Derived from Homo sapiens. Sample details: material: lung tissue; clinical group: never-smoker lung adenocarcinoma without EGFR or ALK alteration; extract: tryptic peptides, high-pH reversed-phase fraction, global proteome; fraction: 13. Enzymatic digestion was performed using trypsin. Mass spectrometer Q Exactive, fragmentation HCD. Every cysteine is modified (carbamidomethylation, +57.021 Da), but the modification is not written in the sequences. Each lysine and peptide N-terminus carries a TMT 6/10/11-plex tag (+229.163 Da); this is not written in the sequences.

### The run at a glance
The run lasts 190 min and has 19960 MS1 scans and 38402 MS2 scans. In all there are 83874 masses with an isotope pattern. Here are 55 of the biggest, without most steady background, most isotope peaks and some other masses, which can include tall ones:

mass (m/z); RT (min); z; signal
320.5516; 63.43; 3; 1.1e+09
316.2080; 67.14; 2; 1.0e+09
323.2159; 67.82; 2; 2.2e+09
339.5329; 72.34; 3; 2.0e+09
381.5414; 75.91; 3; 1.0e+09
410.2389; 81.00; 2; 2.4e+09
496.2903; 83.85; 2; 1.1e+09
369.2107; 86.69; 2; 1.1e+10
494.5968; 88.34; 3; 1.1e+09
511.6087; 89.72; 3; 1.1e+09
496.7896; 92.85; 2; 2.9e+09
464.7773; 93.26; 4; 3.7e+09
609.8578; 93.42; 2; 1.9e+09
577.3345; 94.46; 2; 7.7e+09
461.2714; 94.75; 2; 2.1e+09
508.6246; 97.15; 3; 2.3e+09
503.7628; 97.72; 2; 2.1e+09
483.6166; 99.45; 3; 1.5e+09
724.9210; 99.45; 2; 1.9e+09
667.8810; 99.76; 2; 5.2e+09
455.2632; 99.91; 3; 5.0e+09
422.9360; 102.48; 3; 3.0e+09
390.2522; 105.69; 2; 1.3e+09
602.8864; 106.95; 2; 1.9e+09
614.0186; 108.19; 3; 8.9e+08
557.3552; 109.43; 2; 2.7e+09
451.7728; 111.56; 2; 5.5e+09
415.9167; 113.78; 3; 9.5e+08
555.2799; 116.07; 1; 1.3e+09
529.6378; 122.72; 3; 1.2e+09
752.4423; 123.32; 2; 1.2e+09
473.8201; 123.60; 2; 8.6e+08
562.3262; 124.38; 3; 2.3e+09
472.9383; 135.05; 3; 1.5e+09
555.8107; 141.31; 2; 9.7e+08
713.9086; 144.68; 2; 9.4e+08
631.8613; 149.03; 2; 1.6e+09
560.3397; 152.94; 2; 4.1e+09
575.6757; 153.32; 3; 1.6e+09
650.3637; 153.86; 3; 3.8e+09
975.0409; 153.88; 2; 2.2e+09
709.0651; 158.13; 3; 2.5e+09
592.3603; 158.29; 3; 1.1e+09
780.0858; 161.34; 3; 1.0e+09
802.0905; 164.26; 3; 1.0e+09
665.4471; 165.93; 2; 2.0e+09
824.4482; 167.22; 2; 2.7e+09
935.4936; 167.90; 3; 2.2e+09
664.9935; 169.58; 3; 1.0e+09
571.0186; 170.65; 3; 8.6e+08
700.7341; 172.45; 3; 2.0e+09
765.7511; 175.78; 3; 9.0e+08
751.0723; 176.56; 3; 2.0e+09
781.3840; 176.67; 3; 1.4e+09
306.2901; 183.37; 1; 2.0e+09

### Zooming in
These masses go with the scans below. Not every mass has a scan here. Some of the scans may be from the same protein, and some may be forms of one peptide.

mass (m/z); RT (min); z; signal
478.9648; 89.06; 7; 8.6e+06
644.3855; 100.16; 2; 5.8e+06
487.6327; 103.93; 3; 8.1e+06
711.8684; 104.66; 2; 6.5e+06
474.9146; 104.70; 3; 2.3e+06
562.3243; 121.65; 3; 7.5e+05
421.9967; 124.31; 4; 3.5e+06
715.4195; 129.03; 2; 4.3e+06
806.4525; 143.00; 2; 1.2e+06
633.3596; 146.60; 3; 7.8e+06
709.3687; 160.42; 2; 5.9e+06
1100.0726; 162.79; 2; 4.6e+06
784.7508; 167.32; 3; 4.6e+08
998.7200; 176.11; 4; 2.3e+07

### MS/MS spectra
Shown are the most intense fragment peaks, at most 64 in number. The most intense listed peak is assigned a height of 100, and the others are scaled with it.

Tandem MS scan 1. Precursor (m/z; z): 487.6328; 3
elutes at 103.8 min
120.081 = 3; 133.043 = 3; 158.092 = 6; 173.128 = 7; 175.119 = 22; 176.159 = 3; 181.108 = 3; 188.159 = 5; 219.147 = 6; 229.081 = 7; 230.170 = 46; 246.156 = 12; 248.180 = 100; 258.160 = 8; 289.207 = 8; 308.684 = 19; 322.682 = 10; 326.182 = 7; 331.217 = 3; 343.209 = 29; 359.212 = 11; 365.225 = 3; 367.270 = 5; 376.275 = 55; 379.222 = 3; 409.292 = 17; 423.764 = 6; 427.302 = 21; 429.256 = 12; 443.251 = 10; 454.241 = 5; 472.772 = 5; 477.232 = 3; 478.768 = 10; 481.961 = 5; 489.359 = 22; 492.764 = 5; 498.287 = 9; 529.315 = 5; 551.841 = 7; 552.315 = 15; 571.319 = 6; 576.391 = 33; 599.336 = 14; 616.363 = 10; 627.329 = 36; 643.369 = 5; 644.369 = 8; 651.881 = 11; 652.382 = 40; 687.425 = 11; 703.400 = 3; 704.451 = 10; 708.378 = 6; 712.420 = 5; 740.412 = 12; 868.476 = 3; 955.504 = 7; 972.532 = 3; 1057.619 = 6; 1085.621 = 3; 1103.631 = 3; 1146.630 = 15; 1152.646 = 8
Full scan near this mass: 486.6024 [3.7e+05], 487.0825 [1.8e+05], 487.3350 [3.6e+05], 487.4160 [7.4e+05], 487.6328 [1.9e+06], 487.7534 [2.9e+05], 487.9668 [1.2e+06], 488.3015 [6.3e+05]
Explained peaks: 230.170 is intact tag, 258.160 is b(2)(2+), 322.682 is b(3)(2+), 331.217 is a(1), 359.212 is b(1), 376.275 is y(1), 379.222 is b(4)(2+), 443.251 is b(5)(2+), 481.961 is parent-NH3(3+), 489.359 is y(2), 498.287 is b(2)-NH3, 551.841 is y(7)(2+), 576.391 is y(3), 616.363 is a(3), 627.329 is b(3)-NH3, 687.425 is y(4)-NH3, 704.451 is y(4), 740.412 is b(4)-NH3, 868.476 is b(5)-NH3, 955.504 is b(6)-NH3, 972.532 is b(6), 1057.619 is a(7), 1085.621 is b(7)
Proposed peptide: EREIQSLK, probability 99%
Protein: Golgin subfamily A member 3 (GOLGA3, Q08378)

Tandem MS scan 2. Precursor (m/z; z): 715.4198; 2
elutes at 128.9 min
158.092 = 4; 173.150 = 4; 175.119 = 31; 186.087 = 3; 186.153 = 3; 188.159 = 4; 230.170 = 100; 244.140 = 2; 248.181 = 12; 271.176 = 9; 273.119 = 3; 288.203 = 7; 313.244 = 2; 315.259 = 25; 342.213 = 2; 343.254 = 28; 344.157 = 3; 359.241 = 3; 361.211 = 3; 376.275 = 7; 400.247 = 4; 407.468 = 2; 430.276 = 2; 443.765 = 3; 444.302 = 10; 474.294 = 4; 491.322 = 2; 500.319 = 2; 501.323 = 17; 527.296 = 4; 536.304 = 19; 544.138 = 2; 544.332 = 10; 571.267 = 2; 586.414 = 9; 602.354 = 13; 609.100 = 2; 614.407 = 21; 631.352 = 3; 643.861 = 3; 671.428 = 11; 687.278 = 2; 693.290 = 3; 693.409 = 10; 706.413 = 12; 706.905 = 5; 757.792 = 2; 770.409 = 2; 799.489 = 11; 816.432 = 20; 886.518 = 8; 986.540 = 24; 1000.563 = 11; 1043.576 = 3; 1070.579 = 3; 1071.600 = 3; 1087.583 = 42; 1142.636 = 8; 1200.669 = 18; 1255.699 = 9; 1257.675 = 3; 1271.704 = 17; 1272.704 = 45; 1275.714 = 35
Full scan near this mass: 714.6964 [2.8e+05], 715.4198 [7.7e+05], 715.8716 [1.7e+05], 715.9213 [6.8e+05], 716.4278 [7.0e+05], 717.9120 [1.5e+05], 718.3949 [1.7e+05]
Explained peaks: 158.092 is y(1)-NH3, 175.119 is y(1), 186.087 is int(GQ), 230.170 is intact tag, 271.176 is y(2)-NH3, 273.119 is int(GQS), 288.203 is y(2), 315.259 is a(1), 342.213 is y(3)-NH3, 343.254 is b(1), 344.157 is int(SNAA), 359.241 is y(3), 430.276 is y(4), 444.302 is b(2), 501.323 is b(3), 527.296 is y(5)-NH3, 586.414 is a(4), 614.407 is b(4), 631.352 is y(6), 671.428 is b(5), 706.413 is parent-H2O(2+), 706.905 is parent-NH3(2+), 799.489 is b(6), 816.432 is y(8), 886.518 is b(7), 986.540 is y(10), 1000.563 is b(8), 1071.600 is b(9), 1087.583 is y(11), 1142.636 is b(10)
Proposed peptide: LTGLGQSNAALR, probability 99%
Protein: Golgin subfamily A member 3 (GOLGA3, Q08378)

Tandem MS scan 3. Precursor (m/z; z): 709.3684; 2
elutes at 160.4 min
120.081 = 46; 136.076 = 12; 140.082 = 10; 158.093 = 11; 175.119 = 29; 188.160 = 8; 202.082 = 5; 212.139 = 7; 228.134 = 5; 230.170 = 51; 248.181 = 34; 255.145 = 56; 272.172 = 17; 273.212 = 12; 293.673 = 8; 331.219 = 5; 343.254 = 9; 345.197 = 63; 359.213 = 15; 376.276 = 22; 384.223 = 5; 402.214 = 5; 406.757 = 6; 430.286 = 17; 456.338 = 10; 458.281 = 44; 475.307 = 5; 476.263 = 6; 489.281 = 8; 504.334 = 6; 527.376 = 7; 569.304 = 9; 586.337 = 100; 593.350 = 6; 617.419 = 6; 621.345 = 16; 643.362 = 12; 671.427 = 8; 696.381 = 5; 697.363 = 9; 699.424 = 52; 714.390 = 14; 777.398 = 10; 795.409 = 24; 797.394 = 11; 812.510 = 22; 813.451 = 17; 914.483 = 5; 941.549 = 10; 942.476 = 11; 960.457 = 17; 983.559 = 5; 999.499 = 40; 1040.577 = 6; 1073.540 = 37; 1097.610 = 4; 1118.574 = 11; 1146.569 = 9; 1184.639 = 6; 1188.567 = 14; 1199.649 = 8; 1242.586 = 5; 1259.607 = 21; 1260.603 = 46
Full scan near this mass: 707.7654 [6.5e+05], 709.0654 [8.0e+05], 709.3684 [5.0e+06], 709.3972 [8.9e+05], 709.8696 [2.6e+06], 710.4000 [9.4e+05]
Explained peaks: 120.081 is F immonium, 136.076 is Y immonium, 158.093 is y(1)-NH3, 175.119 is y(1), 230.170 is intact tag, 255.145 is y(2)-NH3, 272.172 is y(2), 345.197 is b(1), 402.214 is y(3)-NH3, 430.286 is a(2), 458.281 is b(2), 476.263 is y(4), 593.350 is a(3), 621.345 is b(3), 777.398 is b(5)-H2O, 795.409 is b(5), 797.394 is y(7), 914.483 is a(6), 942.476 is b(6), 960.457 is y(8), 999.499 is b(7), 1073.540 is y(9), 1118.574 is a(8), 1146.569 is b(8)
Proposed peptide: DIYSSFGFPR, probability 99%
Protein: Interstitial collagenase (MMP1, P03956)

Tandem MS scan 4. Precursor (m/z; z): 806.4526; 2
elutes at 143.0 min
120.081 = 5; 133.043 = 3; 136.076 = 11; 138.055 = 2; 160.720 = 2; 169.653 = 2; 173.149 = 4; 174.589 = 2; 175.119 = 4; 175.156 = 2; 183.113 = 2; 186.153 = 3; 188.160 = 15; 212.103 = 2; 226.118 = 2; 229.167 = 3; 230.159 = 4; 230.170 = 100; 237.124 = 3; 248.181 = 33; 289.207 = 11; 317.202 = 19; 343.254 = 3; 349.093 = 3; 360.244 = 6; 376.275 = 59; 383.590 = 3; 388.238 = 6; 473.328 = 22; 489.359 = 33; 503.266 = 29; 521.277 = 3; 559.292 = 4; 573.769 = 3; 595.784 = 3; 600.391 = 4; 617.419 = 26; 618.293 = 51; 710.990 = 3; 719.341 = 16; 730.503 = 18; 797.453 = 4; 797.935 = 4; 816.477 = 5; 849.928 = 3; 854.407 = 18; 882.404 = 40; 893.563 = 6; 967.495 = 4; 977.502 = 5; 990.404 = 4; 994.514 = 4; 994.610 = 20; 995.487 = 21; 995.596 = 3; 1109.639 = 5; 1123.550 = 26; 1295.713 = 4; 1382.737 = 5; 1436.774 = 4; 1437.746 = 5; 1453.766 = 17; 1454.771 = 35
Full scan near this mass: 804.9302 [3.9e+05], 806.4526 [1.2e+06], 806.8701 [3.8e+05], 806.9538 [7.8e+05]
Explained peaks: 136.076 is Y immonium, 230.170 is intact tag, 289.207 is a(1), 317.202 is b(1), 360.244 is a(2), 376.275 is y(1), 388.238 is b(2), 489.359 is y(2), 503.266 is b(3), 600.391 is y(3)-NH3, 617.419 is y(3), 618.293 is b(4), 719.341 is b(5), 730.503 is y(4), 797.453 is parent-H2O(2+), 797.935 is parent-NH3(2+), 854.407 is a(6), 882.404 is b(6), 893.563 is y(5), 967.495 is a(7), 994.610 is y(6), 995.487 is b(7), 1109.639 is y(7), 1123.550 is b(8), 1295.713 is y(9)
Proposed peptide: SADDTYLQLK, probability 99%
Protein: Pleckstrin homology domain-containing family A member 7 (PLEKHA7, Q6IQ23)

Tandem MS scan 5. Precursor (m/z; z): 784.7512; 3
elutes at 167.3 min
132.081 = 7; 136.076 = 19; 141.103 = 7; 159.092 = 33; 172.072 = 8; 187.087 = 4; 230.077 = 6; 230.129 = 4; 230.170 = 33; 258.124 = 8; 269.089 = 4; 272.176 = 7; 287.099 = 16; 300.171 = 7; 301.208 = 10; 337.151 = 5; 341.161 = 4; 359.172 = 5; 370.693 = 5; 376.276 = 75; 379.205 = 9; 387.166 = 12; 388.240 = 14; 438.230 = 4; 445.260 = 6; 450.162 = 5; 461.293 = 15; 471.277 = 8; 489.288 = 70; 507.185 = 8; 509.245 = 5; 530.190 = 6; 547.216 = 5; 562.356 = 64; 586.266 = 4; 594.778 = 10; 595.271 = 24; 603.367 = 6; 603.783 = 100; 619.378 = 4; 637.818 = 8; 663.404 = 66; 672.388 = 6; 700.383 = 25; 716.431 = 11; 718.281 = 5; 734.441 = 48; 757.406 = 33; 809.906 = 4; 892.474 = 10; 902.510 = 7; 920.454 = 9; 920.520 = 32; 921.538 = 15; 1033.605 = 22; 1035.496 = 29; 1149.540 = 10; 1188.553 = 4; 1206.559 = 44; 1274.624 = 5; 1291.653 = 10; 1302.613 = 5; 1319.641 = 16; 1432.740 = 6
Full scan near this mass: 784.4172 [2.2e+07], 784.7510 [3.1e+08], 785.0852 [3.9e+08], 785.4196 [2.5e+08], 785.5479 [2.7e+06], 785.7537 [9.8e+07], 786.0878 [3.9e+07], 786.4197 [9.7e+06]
Explained peaks: 136.076 is Y immonium, 159.092 is W immonium, 172.072 is int(NG), 230.077 is int(DN), 230.129 is int(WA-CO), 230.170 is intact tag, 258.124 is int(WA), 272.176 is int(IW-CO), 287.099 is int(DNG), 300.171 is int(IW), 301.208 is b(1), 341.161 is int(WAT-H2O), 359.172 is int(WAT), 376.276 is y(1), 388.240 is b(2), 450.162 is int(NGYD), 461.293 is a(3), 471.277 is b(3)-H2O, 489.288 is b(3), 547.216 is int(PNGYD), 562.356 is y(2), 663.404 is y(3), 672.388 is a(5), 700.383 is b(5), 716.431 is y(4)-H2O, 734.441 is y(4), 757.406 is b(6), 902.510 is y(5)-H2O, 920.520 is y(5), 1033.605 is y(6), 1035.496 is b(8), 1149.540 is b(9), 1188.553 is b(10)-H2O, 1206.559 is b(10), 1291.653 is a(11), 1302.613 is b(11)-NH3, 1319.641 is b(11), 1432.740 is b(12)
Proposed peptide: ASTPNGYDNGIIWATWK, probability 99%
Protein: Fibrinogen gamma chain (FGG, P02679)

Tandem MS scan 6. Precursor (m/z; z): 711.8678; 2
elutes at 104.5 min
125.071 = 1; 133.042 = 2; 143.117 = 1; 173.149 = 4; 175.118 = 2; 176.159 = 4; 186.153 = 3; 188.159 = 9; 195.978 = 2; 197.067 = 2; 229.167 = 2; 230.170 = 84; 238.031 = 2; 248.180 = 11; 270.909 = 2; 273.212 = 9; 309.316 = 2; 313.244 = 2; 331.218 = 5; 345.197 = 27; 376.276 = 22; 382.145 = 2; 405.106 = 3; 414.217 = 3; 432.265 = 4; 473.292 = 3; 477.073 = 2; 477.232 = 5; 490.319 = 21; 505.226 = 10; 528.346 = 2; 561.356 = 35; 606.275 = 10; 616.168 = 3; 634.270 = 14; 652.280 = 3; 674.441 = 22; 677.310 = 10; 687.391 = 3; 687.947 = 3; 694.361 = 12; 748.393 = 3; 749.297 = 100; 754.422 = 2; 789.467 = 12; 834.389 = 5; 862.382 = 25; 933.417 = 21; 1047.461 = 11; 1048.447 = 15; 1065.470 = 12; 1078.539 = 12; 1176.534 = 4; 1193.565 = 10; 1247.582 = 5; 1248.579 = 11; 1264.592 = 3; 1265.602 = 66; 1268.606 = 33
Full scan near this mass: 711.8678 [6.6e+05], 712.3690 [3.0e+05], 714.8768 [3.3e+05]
Explained peaks: 133.042 is C(cam) immonium, 230.170 is intact tag, 345.197 is b(1), 376.276 is y(1), 405.106 is int(CQ[+0.9840]D), 473.292 is y(2)-NH3, 477.232 is a(2), 490.319 is y(2), 505.226 is b(2), 561.356 is y(3), 606.275 is a(3), 634.270 is b(3), 674.441 is y(4), 749.297 is b(4), 789.467 is y(5), 834.389 is a(5), 862.382 is b(5), 933.417 is b(6), 1047.461 is b(7), 1078.539 is y(7)
Proposed peptide: DCQ[+0.9840]DIANK, probability 99%
Protein: Fibrinogen gamma chain (FGG, P02679)

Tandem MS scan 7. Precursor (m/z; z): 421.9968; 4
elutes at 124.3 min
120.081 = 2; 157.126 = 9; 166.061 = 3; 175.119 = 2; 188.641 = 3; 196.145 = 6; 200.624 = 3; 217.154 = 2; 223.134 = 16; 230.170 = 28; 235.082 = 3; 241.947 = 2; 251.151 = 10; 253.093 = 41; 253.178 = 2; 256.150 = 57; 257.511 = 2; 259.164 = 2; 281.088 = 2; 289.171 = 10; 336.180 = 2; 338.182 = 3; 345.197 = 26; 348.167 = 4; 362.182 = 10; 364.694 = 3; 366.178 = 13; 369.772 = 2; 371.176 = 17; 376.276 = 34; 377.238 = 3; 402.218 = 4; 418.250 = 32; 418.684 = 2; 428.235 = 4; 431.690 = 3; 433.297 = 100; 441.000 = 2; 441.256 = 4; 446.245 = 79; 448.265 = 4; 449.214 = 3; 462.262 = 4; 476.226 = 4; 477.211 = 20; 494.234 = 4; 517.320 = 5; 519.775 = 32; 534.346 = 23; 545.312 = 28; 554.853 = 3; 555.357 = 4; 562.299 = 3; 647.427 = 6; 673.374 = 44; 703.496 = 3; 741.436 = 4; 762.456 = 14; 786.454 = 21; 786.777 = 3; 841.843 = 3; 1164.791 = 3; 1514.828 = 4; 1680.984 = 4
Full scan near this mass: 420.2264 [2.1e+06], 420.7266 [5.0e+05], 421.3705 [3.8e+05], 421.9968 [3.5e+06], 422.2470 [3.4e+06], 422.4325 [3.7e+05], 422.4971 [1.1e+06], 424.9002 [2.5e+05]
Explained peaks: 188.641 is y(1)(2+), 217.154 is y(2)(2+), 230.170 is intact tag, 251.151 is int(IH), 253.093 is int(HD), 259.164 is y(3)-NH3(2+), 345.197 is b(1), 366.178 is int(IHD), 376.276 is y(1), 418.250 is a(2), 428.235 is b(2)-H2O, 433.297 is y(2), 441.256 is y(6)-H2O(2+), 446.245 is b(2), 462.262 is b(6)(2+), 494.234 is int(QIHD), 517.320 is a(3), 519.775 is b(7)(2+), 534.346 is y(3), 545.312 is b(3), 647.427 is y(4), 673.374 is b(4), 762.456 is y(5), 786.454 is b(5)
Proposed peptide: DTVQIHDITGK, probability 99%
Protein: Fibrinogen gamma chain (FGG, P02679)

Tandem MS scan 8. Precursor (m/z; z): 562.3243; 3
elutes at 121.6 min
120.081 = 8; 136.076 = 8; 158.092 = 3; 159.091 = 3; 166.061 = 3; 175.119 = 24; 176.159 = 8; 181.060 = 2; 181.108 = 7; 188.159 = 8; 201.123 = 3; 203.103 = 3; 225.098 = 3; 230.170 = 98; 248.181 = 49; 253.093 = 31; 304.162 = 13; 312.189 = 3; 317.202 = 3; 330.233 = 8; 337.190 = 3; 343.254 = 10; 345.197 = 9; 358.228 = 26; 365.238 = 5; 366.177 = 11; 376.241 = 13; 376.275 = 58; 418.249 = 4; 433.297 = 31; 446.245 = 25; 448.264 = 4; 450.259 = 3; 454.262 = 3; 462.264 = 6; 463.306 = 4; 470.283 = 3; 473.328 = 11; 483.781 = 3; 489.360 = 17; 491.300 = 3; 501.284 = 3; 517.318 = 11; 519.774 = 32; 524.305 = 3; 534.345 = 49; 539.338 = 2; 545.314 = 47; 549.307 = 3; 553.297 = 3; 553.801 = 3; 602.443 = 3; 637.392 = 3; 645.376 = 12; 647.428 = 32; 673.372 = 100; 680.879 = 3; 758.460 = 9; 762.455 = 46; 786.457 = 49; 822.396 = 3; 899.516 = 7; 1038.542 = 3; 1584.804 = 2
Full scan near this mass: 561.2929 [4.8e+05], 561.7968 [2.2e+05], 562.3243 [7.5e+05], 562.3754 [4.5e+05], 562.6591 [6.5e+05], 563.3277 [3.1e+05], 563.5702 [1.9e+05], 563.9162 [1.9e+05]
Same neutral mass as scan 7, in a different charge state, but 3 min earlier. Shared peaks include that scan's b(5), b(6)(2+), b(7)(2+), y(1), y(2), y(3), y(4) and y(5).
Explained peaks: 201.123 is int(TV), 225.098 is int(HD-CO), 230.170 is intact tag, 253.093 is int(HD), 317.202 is a(1), 345.197 is b(1), 366.177 is int(IHD), 376.275 is y(1), 418.249 is a(2), 433.297 is y(2), 446.245 is b(2), 450.259 is y(6)(2+), 462.264 is b(6)(2+), 517.318 is a(3), 519.774 is b(7)(2+), 534.345 is y(3), 545.314 is b(3), 645.376 is a(4), 647.428 is y(4), 673.372 is b(4), 758.460 is a(5), 762.455 is y(5), 786.457 is b(5), 899.516 is y(6), 1038.542 is b(7)
Proposed peptide: DTVQIHDITGK, probability 99%
Protein: Fibrinogen gamma chain (FGG, P02679)

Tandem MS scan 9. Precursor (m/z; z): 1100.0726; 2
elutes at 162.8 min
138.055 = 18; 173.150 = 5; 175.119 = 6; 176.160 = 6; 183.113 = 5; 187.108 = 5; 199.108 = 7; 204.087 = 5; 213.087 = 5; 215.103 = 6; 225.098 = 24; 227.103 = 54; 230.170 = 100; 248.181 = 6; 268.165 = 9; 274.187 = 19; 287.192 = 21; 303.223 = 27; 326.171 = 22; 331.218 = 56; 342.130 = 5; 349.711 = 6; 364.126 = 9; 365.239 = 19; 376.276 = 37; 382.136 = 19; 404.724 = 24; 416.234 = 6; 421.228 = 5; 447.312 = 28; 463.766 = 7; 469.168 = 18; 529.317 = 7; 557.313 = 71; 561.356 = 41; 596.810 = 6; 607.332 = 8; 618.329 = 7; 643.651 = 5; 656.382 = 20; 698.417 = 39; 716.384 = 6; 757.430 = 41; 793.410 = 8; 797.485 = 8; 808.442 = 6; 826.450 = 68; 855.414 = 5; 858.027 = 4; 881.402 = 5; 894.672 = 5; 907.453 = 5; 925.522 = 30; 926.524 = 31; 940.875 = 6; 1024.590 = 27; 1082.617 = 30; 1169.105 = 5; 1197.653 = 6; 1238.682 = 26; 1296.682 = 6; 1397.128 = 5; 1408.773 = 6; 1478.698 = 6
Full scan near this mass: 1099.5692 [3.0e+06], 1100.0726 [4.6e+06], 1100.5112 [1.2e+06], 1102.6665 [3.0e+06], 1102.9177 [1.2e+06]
Explained peaks: no ion series assigned
Proposed peptide: no peptide assigned

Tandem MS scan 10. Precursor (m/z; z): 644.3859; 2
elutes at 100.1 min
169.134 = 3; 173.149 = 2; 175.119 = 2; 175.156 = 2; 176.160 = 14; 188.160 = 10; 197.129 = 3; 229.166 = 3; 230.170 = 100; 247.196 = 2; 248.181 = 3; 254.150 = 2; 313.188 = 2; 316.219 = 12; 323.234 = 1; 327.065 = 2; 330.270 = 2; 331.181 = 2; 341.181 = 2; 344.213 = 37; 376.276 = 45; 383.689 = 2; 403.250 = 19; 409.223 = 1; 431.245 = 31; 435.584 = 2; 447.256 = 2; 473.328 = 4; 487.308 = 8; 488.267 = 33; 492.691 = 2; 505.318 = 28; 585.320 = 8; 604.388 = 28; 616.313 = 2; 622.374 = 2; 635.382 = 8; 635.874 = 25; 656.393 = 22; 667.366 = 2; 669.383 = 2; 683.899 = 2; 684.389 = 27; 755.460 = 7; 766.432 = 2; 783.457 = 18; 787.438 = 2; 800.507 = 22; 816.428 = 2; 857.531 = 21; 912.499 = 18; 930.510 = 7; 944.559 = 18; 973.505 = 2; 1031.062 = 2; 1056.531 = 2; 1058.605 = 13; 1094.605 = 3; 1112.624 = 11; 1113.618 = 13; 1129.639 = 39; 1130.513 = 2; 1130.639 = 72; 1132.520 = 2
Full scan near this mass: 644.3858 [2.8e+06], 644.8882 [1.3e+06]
Explained peaks: 169.134 is int(PV-CO), 197.129 is int(PV), 230.170 is intact tag, 254.150 is int(GPV), 316.219 is a(1), 341.181 is int(SGPV), 344.213 is b(1), 376.276 is y(1), 403.250 is a(2), 431.245 is b(2), 487.308 is y(2)-H2O, 488.267 is b(3), 505.318 is y(2), 585.320 is b(4), 604.388 is y(3), 635.382 is parent-H2O(2+), 635.874 is parent-NH3(2+), 656.393 is a(5), 667.366 is b(5)-NH3, 684.389 is b(5), 755.460 is a(6), 766.432 is b(6)-NH3, 783.457 is b(6), 800.507 is y(5), 857.531 is y(6), 912.499 is b(7), 944.559 is y(7)
Proposed peptide: NSGPVVEK, probability 99%
Protein: Interstitial collagenase (MMP1, P03956)

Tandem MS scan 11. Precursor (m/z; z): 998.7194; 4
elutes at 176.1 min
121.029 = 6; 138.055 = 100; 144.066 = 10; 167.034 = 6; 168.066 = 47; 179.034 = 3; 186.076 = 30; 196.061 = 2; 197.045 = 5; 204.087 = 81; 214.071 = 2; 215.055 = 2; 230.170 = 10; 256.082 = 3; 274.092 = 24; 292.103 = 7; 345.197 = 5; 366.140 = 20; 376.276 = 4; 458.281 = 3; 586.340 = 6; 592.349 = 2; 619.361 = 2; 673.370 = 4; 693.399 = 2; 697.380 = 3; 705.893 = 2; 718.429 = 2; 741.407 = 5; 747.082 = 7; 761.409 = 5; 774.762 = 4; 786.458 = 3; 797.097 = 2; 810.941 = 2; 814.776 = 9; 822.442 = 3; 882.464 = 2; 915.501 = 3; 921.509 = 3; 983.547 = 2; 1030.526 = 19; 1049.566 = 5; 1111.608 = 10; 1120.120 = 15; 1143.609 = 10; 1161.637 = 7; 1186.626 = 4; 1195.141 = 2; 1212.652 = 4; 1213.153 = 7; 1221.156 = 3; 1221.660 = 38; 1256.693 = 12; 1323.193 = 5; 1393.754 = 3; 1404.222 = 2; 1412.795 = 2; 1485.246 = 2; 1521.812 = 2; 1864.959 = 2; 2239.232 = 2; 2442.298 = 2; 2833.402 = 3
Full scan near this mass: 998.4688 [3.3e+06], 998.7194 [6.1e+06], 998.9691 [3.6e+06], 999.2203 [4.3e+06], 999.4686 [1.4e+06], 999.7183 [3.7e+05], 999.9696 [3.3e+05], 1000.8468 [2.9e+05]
Explained peaks: 138.055 is ox HexNAc fragment, 144.066 is ox HexNAc fragment, 168.066 is ox HexNAc-2H2O, 186.076 is ox HexNAc-H2O, 204.087 is ox HexNAc, 230.170 is intact tag, 274.092 is ox NeuAc-H2O, 292.103 is ox NeuAc, 345.197 is b(1), 366.140 is ox HexHexNAc, 376.276 is y(1), 458.281 is b(2), 586.340 is b(3), 619.361 is y(3), 673.370 is b(4), 697.380 is b(10)(2+), 718.429 is y(4), 747.082 is Y0(3+), 761.409 is b(11)(2+), 786.458 is b(5), 810.941 is b(12)(2+), 814.776 is Y1(3+), 915.501 is b(6), 983.547 is y(6), 1030.526 is b(7), 1120.120 is Y0(2+), 1143.609 is b(8), 1221.660 is Y1(2+), 1256.693 is b(9), 1323.193 is Y2(2+), 1393.754 is b(10), 1404.222 is Y3(2+), 1485.246 is Y4(2+), 1521.812 is b(11), 2239.232 is Y0, 2442.298 is Y1
Proposed peptide: DLQSLEDILHQVEN[+1751.6242]K isolated at M+1, probability 90%
Protein: Fibrinogen gamma chain (FGG, P02679)

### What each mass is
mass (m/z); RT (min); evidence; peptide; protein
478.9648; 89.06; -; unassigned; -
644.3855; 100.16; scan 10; NSGPVVEK; MMP1
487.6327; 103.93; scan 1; EREIQSLK; GOLGA3
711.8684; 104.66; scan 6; DCQ[+0.9840]DIANK; FGG
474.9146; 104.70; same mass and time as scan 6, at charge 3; DCQ[+0.9840]DIANK; FGG
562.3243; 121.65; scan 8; DTVQIHDITGK; FGG
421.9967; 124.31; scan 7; DTVQIHDITGK; FGG
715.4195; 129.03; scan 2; LTGLGQSNAALR; GOLGA3
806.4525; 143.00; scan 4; SADDTYLQLK; PLEKHA7
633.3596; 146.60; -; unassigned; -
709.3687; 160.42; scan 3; DIYSSFGFPR; MMP1
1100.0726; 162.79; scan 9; unassigned; -
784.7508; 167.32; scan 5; ASTPNGYDNGIIWATWK; FGG
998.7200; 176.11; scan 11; DLQSLEDILHQVEN[+1751.6242]K isolated at M+1; FGG

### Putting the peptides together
- Scans 1 and 2: 2 peptides of Golgin subfamily A member 3 (GOLGA3, Q08378). These scans cover residues 1121-1132 and 1297-1304 of its 1498 residues.
- Scans 3 and 10: 2 peptides of Interstitial collagenase (MMP1, P03956). These scans cover residues 56-63 and 363-372 of its 469 residues.
- Scans 5, 6, 7, 8 and 11: 4 peptides of Fibrinogen gamma chain (FGG, P02679). These scans cover residues 65-79, 167-185 and 383-399 of its 453 residues.